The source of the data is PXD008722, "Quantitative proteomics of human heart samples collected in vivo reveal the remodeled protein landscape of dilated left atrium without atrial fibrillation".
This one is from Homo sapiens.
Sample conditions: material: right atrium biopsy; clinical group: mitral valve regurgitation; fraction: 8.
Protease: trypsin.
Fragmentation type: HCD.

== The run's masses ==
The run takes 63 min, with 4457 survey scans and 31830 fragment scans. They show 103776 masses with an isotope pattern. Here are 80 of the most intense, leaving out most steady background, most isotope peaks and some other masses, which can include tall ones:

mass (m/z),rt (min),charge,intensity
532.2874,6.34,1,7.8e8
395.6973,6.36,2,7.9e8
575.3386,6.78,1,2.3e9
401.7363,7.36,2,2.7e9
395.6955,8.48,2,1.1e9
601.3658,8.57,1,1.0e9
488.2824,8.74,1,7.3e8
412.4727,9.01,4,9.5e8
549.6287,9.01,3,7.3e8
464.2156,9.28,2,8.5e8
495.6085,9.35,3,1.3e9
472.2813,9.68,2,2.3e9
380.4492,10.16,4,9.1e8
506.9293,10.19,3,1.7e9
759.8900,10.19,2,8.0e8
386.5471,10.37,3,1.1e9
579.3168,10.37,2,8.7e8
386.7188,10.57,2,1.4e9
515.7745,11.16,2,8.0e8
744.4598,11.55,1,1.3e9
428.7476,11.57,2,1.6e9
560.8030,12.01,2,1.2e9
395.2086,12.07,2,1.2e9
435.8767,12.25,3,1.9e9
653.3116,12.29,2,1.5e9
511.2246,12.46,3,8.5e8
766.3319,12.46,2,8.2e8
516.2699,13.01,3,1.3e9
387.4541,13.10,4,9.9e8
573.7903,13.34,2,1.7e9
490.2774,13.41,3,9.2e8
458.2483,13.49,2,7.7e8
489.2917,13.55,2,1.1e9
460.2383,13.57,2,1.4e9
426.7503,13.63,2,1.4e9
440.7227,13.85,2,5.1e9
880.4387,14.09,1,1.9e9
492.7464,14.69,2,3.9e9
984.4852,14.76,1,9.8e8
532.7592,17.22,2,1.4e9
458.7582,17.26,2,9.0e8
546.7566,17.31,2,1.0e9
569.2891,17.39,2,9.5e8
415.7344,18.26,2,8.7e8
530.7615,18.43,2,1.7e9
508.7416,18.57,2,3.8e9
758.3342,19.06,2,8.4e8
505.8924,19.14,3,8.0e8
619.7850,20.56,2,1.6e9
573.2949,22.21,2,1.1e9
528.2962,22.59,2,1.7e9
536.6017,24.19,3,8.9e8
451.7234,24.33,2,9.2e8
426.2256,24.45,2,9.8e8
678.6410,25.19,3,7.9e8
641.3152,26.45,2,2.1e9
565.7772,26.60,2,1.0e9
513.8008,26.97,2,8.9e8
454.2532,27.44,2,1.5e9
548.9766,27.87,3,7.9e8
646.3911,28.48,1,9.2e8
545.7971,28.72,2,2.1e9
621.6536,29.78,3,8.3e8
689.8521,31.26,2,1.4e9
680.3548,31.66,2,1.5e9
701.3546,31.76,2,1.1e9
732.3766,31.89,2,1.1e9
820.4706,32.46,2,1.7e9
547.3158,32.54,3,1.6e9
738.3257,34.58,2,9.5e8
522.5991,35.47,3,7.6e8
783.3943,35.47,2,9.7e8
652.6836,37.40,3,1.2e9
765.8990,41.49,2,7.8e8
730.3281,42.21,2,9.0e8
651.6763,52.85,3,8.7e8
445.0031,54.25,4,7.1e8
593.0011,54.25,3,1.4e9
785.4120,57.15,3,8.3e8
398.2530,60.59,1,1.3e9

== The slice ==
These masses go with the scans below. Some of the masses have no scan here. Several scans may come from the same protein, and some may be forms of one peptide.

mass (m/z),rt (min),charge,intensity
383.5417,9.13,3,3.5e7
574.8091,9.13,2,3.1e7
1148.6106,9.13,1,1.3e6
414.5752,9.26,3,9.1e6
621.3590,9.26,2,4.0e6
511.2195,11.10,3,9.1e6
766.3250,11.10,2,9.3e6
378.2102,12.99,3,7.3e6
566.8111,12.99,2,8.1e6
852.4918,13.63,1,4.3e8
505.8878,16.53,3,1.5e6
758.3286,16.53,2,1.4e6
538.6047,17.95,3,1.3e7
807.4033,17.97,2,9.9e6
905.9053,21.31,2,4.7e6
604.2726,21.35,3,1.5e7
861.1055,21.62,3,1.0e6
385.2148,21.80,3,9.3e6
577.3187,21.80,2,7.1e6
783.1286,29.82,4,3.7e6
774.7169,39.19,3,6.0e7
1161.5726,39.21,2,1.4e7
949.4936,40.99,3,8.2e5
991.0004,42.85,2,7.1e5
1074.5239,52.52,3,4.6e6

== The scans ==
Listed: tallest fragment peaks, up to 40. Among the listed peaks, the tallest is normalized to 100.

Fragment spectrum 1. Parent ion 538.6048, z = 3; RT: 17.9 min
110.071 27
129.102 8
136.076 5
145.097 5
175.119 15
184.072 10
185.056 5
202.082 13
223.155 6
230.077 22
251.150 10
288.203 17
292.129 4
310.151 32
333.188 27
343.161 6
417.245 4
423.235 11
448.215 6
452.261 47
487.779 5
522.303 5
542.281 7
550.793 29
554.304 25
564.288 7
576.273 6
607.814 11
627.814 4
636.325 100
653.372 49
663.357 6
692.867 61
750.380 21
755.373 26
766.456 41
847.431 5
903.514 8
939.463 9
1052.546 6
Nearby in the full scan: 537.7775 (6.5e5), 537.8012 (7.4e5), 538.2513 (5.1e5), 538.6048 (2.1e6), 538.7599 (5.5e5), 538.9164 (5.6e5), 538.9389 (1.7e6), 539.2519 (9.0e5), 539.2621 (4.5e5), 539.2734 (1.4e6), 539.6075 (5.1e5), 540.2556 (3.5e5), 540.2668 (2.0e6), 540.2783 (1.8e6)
Likeliest peptide: NDLGNPRGTLQDGTR (0.99)
Protein: All-trans-retinol dehydrogenase [NAD(+)] ADH1B (ADH1B, P00325) (or a close relative)
Fragment matches:
175.119 → y1
202.082 → a2
230.077 → b2
333.188 → y3
343.161 → b3
448.215 → y4
542.281 → y10-NH3^2
550.793 → y10^2
576.273 → y5
607.814 → y11^2
627.814 → y12-NH3^2
636.325 → y12^2
653.372 → int PRGTLQ
692.867 → y13^2
750.380 → y14^2
847.431 → y8

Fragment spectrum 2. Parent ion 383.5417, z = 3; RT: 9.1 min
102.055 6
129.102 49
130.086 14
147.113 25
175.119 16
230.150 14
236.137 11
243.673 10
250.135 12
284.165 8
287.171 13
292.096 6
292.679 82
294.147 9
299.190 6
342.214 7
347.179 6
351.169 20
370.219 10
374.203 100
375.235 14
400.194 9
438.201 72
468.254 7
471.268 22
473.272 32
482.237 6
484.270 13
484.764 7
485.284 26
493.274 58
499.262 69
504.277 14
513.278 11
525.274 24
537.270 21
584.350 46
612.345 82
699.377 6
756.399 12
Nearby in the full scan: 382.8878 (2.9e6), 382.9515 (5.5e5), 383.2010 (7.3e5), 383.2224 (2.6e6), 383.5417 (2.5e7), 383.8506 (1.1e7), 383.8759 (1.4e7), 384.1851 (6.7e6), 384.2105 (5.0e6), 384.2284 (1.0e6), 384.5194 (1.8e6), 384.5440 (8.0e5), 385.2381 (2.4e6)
Likeliest peptide: VNREIVSGM(+15.99)K (0.99)
Protein: Rho GDP-dissociation inhibitor 1 (ARHGDIA, P52565)
Fragment matches:
102.055 → Imm-E
129.102 → y1-H2O
130.086 → y1-NH3
147.113 → y1
230.150 → y2-CH4SO
250.135 → b4^2
287.171 → y3-CH4SO
292.096 → int SGM(+15.99)
294.147 → y2
351.169 → y3
370.219 → b3
374.203 → y4-CH4SO
400.194 → int NRE
438.201 → y4
468.254 → y8^2
471.268 → a4
473.272 → y5-CH4SO
482.237 → b4-NH3
493.274 → y9-CH4SO^2
499.262 → b4
513.278 → int NREI
525.274 → y9^2
537.270 → y5
584.350 → a5
612.345 → b5

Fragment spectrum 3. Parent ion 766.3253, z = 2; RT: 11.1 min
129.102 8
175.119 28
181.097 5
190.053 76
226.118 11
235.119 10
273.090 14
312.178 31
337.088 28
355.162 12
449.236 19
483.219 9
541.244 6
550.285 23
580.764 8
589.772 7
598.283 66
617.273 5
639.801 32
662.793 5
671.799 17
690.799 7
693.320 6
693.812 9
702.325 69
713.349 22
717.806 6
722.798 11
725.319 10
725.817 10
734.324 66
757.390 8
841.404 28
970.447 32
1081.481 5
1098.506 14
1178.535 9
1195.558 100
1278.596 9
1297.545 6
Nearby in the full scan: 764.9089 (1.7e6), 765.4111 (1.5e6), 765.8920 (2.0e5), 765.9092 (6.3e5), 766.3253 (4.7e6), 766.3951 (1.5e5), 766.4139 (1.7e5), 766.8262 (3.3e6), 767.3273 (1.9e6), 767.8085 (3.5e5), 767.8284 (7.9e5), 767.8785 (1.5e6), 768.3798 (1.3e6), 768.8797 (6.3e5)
Likeliest peptide: (+42.01)-M(+15.99)M(+15.99)PQEQYTHHR (0.99)
Protein: Isoform 2 of Delta-sarcoglycan (SGCD, Q92629-2) (or a close relative)
Fragment matches:
175.119 → y1
190.053 → b1
226.118 → int PQ
273.090 → b2-CH4SO
312.178 → y2
337.088 → b2
355.162 → int PQE
449.236 → y3
483.219 → int PQEQ
541.244 → y8-NH3^2
550.285 → y4
589.772 → y9-NH3^2
598.283 → y9^2
639.801 → y10-CH4SO^2
662.793 → y10-H2O^2
671.799 → y10^2
713.349 → y5
734.324 → precursor-CH4SO^2
841.404 → y6
970.447 → y7
1081.481 → y8-NH3
1098.506 → y8
1178.535 → y9-NH3
1195.558 → y9
1278.596 → y10-CH4SO

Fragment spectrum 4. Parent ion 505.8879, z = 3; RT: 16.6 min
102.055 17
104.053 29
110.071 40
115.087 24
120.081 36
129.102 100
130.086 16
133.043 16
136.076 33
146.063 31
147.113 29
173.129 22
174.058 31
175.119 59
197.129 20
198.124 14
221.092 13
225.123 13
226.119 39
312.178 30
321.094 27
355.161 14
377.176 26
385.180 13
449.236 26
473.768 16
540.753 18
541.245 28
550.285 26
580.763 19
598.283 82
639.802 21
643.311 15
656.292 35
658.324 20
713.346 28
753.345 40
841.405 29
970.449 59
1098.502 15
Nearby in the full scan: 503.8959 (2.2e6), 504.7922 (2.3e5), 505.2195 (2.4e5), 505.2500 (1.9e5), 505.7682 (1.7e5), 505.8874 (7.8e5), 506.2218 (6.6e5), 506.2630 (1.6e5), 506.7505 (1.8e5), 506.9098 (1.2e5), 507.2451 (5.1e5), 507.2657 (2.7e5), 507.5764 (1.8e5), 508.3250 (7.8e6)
Against scan 3, this peptide measures about 15.99 Da lighter. Shared peaks include scan 3's y2, y3, y4, y5, y6, y7, y8 and y9^2. Moved by the same mass: that scan's b1 to 174.058, b2 to 321.094.
Likeliest peptide: (+42.01)-MM(+15.99)PQEQYTHHR (0.90) / (+42.01)-M(+15.99)MPQEQYTHHR (0.10)
The fragments leave the site open.
Protein: Isoform 2 of Delta-sarcoglycan (SGCD, Q92629-2) (or a close relative)
Fragment matches under the best match:
102.055 → Imm-E
104.053 → Imm-M
110.071 → Imm-H
136.076 → Imm-Y
146.063 → a1
174.058 → b1
175.119 → y1
198.124 → int PQ-CO
225.123 → y3^2
226.119 → int PQ
312.178 → y2
321.094 → b2
355.161 → int PQE
449.236 → y3
540.753 → y8-H2O^2
541.245 → y8-NH3^2
550.285 → y4
598.283 → y9^2
713.346 → y5
841.405 → y6
970.449 → y7
1098.502 → y8

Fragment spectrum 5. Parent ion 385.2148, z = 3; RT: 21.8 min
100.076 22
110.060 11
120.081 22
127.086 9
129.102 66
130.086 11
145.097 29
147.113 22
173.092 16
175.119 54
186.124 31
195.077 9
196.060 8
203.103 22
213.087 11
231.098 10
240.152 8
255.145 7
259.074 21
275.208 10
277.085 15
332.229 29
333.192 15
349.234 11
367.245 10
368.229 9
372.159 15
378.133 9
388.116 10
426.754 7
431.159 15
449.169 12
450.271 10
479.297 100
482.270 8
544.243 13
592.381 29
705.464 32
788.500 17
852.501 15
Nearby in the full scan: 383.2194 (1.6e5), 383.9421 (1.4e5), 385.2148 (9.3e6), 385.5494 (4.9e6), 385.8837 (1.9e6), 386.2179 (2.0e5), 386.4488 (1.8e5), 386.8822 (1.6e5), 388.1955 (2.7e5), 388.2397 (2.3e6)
Likeliest peptide: ATEM(+15.99)LIFGKK (0.99)
Protein: Enoyl-CoA delta isomerase 2 (ECI2, O75521)
Fragment matches:
120.081 → Imm-F
129.102 → y1-H2O
130.086 → y1-NH3
145.097 → a2
147.113 → y1
173.092 → b2
186.124 → int GK
203.103 → int TE-CO
213.087 → int TE-H2O
231.098 → int TE
240.152 → y4^2
259.074 → int EM(+15.99)-H2O
275.208 → y2
277.085 → int EM(+15.99)
332.229 → y3
333.192 → int FGK
378.133 → int TEM(+15.99)
426.754 → y7^2
431.159 → b4-H2O
449.169 → b4
479.297 → y4
482.270 → y8-H2O^2
544.243 → b5-H2O
592.381 → y5
705.464 → y6
788.500 → y7-CH4SO
852.501 → y7

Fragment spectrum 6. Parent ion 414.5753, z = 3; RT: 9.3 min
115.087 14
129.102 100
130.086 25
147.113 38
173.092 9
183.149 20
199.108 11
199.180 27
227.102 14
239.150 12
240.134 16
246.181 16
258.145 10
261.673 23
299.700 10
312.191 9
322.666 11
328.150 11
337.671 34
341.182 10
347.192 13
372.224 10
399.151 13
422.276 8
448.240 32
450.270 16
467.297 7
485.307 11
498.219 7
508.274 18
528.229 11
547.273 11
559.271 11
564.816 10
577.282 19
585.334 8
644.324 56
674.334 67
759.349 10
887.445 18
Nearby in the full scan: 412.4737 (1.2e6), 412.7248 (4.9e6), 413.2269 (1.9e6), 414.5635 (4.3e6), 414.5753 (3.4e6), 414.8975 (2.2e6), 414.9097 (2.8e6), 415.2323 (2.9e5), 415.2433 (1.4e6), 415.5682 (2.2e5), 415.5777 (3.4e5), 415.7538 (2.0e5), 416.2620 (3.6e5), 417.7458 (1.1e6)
Likeliest peptide: LLKKDPGN(+0.98)EVK (0.90)
Protein: Enoyl-CoA delta isomerase 2 (ECI2, O75521)
Fragment matches:
129.102 → y1-H2O
130.086 → y1-NH3
147.113 → y1
199.180 → a2
246.181 → y2
299.700 → b5^2
322.666 → y6^2
341.182 → int KDP
372.224 → int KKD
399.151 → int PGN(+0.98)E
485.307 → int LKKD
498.219 → int PGN(+0.98)EV
508.274 → y9^2
547.273 → y5
564.816 → y10^2
644.324 → y6
759.349 → y7
887.445 → y8

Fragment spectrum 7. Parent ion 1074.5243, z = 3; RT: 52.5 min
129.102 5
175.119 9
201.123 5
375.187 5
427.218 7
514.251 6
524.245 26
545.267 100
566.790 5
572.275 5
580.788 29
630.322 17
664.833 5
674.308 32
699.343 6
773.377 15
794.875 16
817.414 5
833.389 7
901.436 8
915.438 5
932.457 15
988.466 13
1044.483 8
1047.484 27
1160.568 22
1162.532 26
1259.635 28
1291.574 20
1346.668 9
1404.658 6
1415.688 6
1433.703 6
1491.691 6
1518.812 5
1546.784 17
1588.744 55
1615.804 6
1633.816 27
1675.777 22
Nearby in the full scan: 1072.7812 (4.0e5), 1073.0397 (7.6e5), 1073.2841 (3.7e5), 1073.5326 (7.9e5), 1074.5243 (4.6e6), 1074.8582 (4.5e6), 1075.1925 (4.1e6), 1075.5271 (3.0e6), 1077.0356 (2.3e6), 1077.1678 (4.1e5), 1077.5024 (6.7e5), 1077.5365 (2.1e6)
Likeliest peptide: EAARQNYVDLVSSLSPSLESSSQVEPGTDR (0.99)
Protein: Enoyl-CoA delta isomerase 2 (ECI2, O75521)
Fragment matches:
175.119 → y1
201.123 → int SL
375.187 → int SSLS
427.218 → int PSLE
514.251 → int PSLES
524.245 → b9^2
545.267 → y5
572.275 → b10-NH3^2
580.788 → b10^2
630.322 → b11^2
664.833 → b12-H2O^2
674.308 → y6
773.377 → y7
794.875 → y15^2
817.414 → b15^2
833.389 → b7
901.436 → y8
915.438 → b8-NH3
932.457 → b8
988.466 → y9
1047.484 → b9
1160.568 → b10
1162.532 → y11
1259.635 → b11
1291.574 → y12
1346.668 → b12
1404.658 → y13
1415.688 → b13-H2O
1433.703 → b13
1491.691 → y14
1546.784 → b14
1588.744 → y15
1615.804 → b15-H2O
1633.816 → b15
1675.777 → y16

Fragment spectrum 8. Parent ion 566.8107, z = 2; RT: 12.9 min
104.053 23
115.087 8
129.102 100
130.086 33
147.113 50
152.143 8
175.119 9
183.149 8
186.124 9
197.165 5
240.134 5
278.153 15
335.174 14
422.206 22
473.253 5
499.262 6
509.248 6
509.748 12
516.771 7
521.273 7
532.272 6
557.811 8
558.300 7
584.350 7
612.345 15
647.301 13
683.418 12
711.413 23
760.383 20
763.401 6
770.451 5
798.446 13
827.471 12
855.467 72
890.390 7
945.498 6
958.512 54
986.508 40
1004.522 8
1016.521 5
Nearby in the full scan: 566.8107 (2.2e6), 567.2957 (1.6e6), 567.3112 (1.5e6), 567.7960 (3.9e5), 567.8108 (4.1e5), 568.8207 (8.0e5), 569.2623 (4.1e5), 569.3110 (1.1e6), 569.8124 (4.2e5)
Against scan 2, this peptide measures about 16.00 Da lighter. Recurring here: that scan's b4, b5 and y1. Shifted by that mass: scan 2's y2 to 278.153, y3 to 335.174, y4 to 422.206, y5 to 521.273.
Likeliest peptide: VNREIVSGMK (0.99)
Protein: Rho GDP-dissociation inhibitor 1 (ARHGDIA, P52565)
Fragment matches:
104.053 → Imm-M
129.102 → y1-H2O
130.086 → y1-NH3
147.113 → y1
186.124 → a2
278.153 → y2
335.174 → y3
422.206 → y4
499.262 → b4
521.273 → y5
558.300 → precursor-NH3^2
584.350 → a5
612.345 → b5
683.418 → a6
711.413 → b6
763.401 → y7
770.451 → a7
798.446 → b7
827.471 → a8
855.467 → b8
958.512 → a9
986.508 → b9
1016.521 → y9-NH3

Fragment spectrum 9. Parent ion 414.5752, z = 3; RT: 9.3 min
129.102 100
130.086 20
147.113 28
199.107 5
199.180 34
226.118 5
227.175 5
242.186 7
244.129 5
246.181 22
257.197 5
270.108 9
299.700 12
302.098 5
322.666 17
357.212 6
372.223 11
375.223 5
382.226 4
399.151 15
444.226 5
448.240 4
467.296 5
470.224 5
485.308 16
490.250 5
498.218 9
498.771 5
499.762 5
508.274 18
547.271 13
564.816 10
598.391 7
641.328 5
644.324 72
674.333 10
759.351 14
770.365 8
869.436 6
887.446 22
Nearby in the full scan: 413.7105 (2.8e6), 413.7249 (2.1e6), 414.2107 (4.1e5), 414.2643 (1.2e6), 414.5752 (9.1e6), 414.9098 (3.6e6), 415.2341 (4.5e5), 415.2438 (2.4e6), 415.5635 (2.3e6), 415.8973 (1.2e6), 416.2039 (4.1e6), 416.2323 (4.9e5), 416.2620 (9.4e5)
Same precursor as scan 6 and at about the same time. Recurring here: scan 6's y2, y5, y6, y6^2, y7, y8, y9^2 and y10^2.
Likeliest peptide: LLKKDPGN(+0.98)EVK (0.99)
Protein: Enoyl-CoA delta isomerase 2 (ECI2, O75521)
Fragment matches:
129.102 → y1-H2O
130.086 → y1-NH3
147.113 → y1
199.180 → a2
227.175 → b2
242.186 → b4^2
244.129 → int KD
246.181 → y2
257.197 → int KK
270.108 → int DPG
299.700 → b5^2
302.098 → int GN(+0.98)E
322.666 → y6^2
357.212 → y3-H2O
372.223 → int KKD
375.223 → y3
399.151 → int PGN(+0.98)E
444.226 → y8^2
485.308 → int LKKD
490.250 → y4
498.218 → int PGN(+0.98)EV
498.771 → b9^2
499.762 → y9-NH3^2
508.274 → y9^2
547.271 → y5
564.816 → y10^2
598.391 → b5
644.324 → y6
759.351 → y7
869.436 → y8-H2O
887.446 → y8

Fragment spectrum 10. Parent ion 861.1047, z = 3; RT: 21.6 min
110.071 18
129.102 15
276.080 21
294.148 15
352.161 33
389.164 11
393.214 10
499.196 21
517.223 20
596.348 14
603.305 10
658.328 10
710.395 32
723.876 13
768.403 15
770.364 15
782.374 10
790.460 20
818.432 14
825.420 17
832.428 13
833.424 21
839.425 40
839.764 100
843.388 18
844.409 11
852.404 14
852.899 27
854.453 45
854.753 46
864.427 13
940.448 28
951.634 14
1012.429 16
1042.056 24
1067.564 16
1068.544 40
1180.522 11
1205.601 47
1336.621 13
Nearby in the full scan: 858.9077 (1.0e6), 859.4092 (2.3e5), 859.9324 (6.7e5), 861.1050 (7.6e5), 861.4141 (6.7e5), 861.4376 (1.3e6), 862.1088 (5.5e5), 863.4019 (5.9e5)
Likeliest peptide: DVHM(+15.99)PKHPELADKNVPNLHVM(+15.99)K (0.90)
Protein: Putative ribosomal protein eS10-like (RPS10P5, Q9NQ39) (or a close relative)
Fragment matches:
110.071 → Imm-H
129.102 → y1-H2O
294.148 → y2
352.161 → b3
393.214 → y3
499.196 → b4
790.460 → y7-CH4SO
843.388 → b7-H2O
854.453 → y7
864.427 → b15^2
940.448 → b8-H2O
1042.056 → y18^2
1067.564 → y9

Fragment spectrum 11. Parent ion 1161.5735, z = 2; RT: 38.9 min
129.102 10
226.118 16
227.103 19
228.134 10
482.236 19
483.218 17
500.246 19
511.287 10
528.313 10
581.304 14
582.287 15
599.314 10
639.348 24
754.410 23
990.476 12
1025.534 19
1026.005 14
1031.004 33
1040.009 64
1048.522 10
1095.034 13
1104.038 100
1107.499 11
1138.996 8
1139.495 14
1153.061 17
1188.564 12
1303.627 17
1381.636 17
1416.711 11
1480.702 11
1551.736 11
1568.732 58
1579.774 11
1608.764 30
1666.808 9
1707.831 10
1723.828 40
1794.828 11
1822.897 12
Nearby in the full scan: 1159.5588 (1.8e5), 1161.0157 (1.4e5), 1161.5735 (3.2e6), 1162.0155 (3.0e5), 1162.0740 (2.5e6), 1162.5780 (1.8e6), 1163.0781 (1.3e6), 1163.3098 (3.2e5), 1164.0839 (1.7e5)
Likeliest peptide: GVNTGAVGSYIYDRDPEGKVQP (0.99)
Protein: Cysteine-rich protein 2 (CRIP2, P52943)
Fragment matches:
129.102 → a2
226.118 → y2-H2O
227.103 → y2-NH3
228.134 → int VQ
482.236 → b6-H2O
483.218 → b6-NH3
500.246 → b6
511.287 → y5-NH3
528.313 → y5
581.304 → b7-H2O
582.287 → b7-NH3
599.314 → b7
639.348 → y6-H2O
754.410 → y7
990.476 → b19^2
1025.534 → y9
1031.004 → b20-H2O^2
1040.009 → b20^2
1095.034 → b21-H2O^2
1104.038 → b21^2
1153.061 → precursor-NH3^2
1303.627 → y11
1416.711 → y12
1568.732 → b15
1579.774 → y13
1666.808 → y14
1723.828 → y15
1794.828 → b17
1822.897 → y16

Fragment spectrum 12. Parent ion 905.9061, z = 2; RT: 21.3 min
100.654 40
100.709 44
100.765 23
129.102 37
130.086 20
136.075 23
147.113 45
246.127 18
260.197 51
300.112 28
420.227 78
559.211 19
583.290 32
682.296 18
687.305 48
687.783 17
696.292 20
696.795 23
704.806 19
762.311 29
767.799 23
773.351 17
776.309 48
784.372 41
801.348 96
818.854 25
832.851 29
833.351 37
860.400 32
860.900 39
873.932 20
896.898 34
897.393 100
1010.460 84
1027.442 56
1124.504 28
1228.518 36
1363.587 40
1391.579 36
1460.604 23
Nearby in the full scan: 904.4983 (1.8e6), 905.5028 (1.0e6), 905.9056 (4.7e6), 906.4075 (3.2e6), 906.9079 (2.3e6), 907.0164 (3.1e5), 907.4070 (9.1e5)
Likeliest peptide: C(+39.99)RVC(+57.02)KNPESNYC(+57.02)LK (0.75) / something unlisted (0.25)
Protein: All-trans-retinol dehydrogenase [NAD(+)] ADH1B (ADH1B, P00325), if the peptide is right
Fragment matches:
129.102 → y1-H2O
130.086 → y1-NH3
136.075 → Imm-Y
147.113 → y1
260.197 → y2
300.112 → b2
420.227 → y3
559.211 → b4
583.290 → y4
687.305 → b5
687.783 → b11-NH3^2
696.292 → b11^2
696.795 → b11^2 isotope
767.799 → b12-NH3^2
773.351 → a6
776.309 → b12^2
784.372 → y6
801.348 → b6
832.851 → b13^2
833.351 → b13^2 isotope
896.898 → precursor-H2O^2
897.393 → precursor-NH3^2
1010.460 → y8
1027.442 → b8
1124.504 → y9
1228.518 → b10
1363.587 → a11
1391.579 → b11

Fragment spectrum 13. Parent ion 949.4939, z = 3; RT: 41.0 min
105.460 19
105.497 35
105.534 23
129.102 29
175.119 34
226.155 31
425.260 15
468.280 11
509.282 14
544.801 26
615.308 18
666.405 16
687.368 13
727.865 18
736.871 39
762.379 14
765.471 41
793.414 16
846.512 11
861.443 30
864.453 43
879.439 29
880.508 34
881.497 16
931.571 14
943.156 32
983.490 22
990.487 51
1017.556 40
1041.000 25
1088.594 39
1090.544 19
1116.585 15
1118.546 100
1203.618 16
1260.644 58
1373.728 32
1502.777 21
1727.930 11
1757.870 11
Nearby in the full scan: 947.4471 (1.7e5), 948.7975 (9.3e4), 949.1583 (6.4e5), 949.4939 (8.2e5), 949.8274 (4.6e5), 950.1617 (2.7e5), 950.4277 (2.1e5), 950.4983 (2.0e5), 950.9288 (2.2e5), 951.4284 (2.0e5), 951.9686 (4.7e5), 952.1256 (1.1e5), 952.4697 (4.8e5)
Likeliest peptide: SRELEFVEQPKELGDAHDVQIHLR as its M+1 isotope (0.99)
Protein: Coiled-coil domain-containing protein 141 (CCDC141, Q6ZP82)
Fragment matches:
175.119 → y1
226.155 → int PK
425.260 → y3
468.280 → int PKEL
509.282 → y8^2
544.801 → y9^2
615.308 → b5
666.405 → y5
687.368 → y12^2
727.865 → b12-H2O^2
736.871 → b12^2
762.379 → b6
765.471 → y6
793.414 → b13^2
861.443 → b7
879.439 → b15^2
943.156 → precursor-H2O^3
983.490 → b17^2
990.487 → b8
1017.556 → y8
1041.000 → b18^2
1088.594 → y9
1090.544 → b19^2
1118.546 → b9
1203.618 → y10
1260.644 → y11
1373.728 → y12
1502.777 → y13
1727.930 → y15
1757.870 → b15

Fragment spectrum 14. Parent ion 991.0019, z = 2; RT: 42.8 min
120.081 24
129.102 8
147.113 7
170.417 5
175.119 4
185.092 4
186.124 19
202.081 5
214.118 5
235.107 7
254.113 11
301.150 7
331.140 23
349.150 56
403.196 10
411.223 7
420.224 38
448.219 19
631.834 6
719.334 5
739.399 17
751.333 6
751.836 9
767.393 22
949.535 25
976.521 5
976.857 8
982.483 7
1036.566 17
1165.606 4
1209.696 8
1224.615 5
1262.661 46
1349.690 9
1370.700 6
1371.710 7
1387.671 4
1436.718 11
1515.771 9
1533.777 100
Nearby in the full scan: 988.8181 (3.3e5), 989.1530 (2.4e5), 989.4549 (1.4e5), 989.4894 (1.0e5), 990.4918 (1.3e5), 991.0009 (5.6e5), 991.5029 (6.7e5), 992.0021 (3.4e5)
Likeliest peptide: FSNVPSSPESPIGGTITYK (0.99)
Protein: Adhesion G protein-coupled receptor F5 (ADGRF5, Q8IZF2)
Fragment matches:
120.081 → Imm-F
129.102 → y1-H2O
147.113 → y1
185.092 → int PS
186.124 → int NV-CO
202.081 → int SN
214.118 → int NV
235.107 → b2
301.150 → int SNV
331.140 → b3-H2O
349.150 → b3
411.223 → y3
420.224 → a4
448.219 → b4
631.834 → y12^2
719.334 → b7
739.399 → y7
767.393 → y15^2
949.535 → y9
982.483 → precursor-NH3^2
1036.566 → y10
1165.606 → y11
1262.661 → y12
1349.690 → y13
1436.718 → y14
1515.771 → y15-H2O
1533.777 → y15

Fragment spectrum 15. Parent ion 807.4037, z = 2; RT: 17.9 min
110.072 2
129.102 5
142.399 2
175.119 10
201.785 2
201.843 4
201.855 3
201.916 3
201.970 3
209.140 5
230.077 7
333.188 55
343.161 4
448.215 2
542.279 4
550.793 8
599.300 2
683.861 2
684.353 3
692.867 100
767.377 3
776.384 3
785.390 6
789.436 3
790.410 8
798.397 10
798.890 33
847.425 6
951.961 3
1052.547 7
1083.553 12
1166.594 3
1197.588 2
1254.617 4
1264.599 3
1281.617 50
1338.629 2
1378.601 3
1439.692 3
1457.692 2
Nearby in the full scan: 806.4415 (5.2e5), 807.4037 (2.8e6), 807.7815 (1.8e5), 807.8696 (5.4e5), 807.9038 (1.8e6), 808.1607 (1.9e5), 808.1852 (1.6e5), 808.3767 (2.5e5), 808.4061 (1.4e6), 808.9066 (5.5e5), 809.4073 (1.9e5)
Same neutral mass as scan 1, at another charge and at about the same time. Recurring here: that scan's b2, b3, y1, y3, y4, y8, y10^2 and y13^2.
Likeliest peptide: NDLGNPRGTLQDGTR (0.99)
Protein: All-trans-retinol dehydrogenase [NAD(+)] ADH1B (ADH1B, P00325) (or a close relative)
Fragment matches:
175.119 → y1
230.077 → b2
333.188 → y3
343.161 → b3
448.215 → y4
542.279 → y10-NH3^2
550.793 → y10^2
599.300 → y11-NH3^2
683.861 → y13-H2O^2
684.353 → y13-NH3^2
692.867 → y13^2
767.377 → b7
790.410 → y7
798.397 → precursor-H2O^2
798.890 → precursor-NH3^2
847.425 → y8
1083.553 → y10-NH3
1166.594 → b11
1197.588 → y11-NH3
1254.617 → y12-NH3
1264.599 → b12-NH3
1281.617 → b12
1338.629 → b13
1439.692 → b14

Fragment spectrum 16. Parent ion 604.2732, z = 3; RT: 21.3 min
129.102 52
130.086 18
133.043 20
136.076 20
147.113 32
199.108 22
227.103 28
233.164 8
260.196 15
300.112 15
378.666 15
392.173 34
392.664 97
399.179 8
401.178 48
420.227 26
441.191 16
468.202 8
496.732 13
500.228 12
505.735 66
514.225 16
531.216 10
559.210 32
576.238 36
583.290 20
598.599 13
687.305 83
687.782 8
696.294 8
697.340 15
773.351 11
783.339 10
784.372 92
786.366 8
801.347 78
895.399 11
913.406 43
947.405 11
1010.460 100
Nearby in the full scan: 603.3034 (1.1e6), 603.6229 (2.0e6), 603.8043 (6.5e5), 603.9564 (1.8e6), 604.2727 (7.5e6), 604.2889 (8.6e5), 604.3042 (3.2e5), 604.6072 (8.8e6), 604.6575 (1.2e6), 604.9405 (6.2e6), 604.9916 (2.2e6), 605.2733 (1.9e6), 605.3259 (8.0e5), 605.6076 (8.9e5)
Likeliest peptide: C(+39.99)RVC(+57.02)KNPESNYC(+57.02)LK (0.75) / something unlisted (0.25)
Protein: All-trans-retinol dehydrogenase [NAD(+)] ADH1B (ADH1B, P00325), if the peptide is right
Fragment matches:
129.102 → y1-H2O
130.086 → y1-NH3
133.043 → Imm-C(cam)
136.076 → Imm-Y
147.113 → y1
199.108 → int PE-CO
227.103 → int PE
260.196 → y2
300.112 → b2
392.173 → b6-H2O^2
392.664 → b6-NH3^2
399.179 → b3
401.178 → b6^2
420.227 → y3
441.191 → b7-NH3^2
496.732 → y8-H2O^2
500.228 → int C(+57.02)KNP
505.735 → y8^2
514.225 → b8^2
531.216 → a4
559.210 → b4
583.290 → y4
598.599 → precursor-NH3^3
687.305 → b5
687.782 → b11-NH3^2
696.294 → b11^2
697.340 → y5
773.351 → a6
783.339 → b6-H2O
784.372 → y6
801.347 → b6
895.399 → y7-H2O
913.406 → y7
1010.460 → y8

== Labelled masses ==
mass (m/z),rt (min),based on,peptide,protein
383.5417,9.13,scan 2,VNREIVSGM(+15.99)K,ARHGDIA
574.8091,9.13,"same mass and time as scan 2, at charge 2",VNREIVSGM(+15.99)K,ARHGDIA
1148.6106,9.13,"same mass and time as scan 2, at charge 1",VNREIVSGM(+15.99)K,ARHGDIA
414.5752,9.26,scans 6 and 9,LLKKDPGN(+0.98)EVK,ECI2
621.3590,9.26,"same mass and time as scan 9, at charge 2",LLKKDPGN(+0.98)EVK,ECI2
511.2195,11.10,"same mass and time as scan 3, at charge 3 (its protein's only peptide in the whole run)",(+42.01)-M(+15.99)M(+15.99)PQEQYTHHR,SGCD (or a close relative) (rests on one peptide)
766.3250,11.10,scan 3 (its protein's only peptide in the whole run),(+42.01)-M(+15.99)M(+15.99)PQEQYTHHR,SGCD (or a close relative) (rests on one peptide)
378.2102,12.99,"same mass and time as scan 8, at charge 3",VNREIVSGMK,ARHGDIA
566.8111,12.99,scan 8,VNREIVSGMK,ARHGDIA
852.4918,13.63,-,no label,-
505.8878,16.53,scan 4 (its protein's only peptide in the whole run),(+42.01)-MM(+15.99)PQEQYTHHR (site uncertain),SGCD (or a close relative) (rests on one peptide)
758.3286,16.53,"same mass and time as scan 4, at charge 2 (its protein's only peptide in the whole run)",(+42.01)-MM(+15.99)PQEQYTHHR (site uncertain),SGCD (or a close relative) (rests on one peptide)
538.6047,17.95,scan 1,NDLGNPRGTLQDGTR,ADH1B (or a close relative)
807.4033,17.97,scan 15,NDLGNPRGTLQDGTR,ADH1B (or a close relative)
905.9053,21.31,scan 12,C(+39.99)RVC(+57.02)KNPESNYC(+57.02)LK (uncertain),"ADH1B, if the peptide is right"
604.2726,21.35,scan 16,C(+39.99)RVC(+57.02)KNPESNYC(+57.02)LK (uncertain),"ADH1B, if the peptide is right"
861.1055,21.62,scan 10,DVHM(+15.99)PKHPELADKNVPNLHVM(+15.99)K,RPS10P5 (or a close relative)
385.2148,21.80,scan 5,ATEM(+15.99)LIFGKK,ECI2
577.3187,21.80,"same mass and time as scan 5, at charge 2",ATEM(+15.99)LIFGKK,ECI2
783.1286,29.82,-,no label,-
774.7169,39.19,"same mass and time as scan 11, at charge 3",GVNTGAVGSYIYDRDPEGKVQP,CRIP2
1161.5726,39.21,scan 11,GVNTGAVGSYIYDRDPEGKVQP,CRIP2
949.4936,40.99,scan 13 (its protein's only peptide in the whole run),SRELEFVEQPKELGDAHDVQIHLR as its M+1 isotope,CCDC141 (rests on one peptide)
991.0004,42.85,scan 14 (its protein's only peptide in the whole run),FSNVPSSPESPIGGTITYK,ADGRF5 (rests on one peptide)
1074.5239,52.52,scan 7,EAARQNYVDLVSSLSPSLESSSQVEPGTDR,ECI2

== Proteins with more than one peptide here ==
- Scans 5, 6, 7 and 9: 3 peptides of Enoyl-CoA delta isomerase 2 (ECI2, O75521). These scans cover residues 52-62, 105-134 and 296-305 of its 394 residues.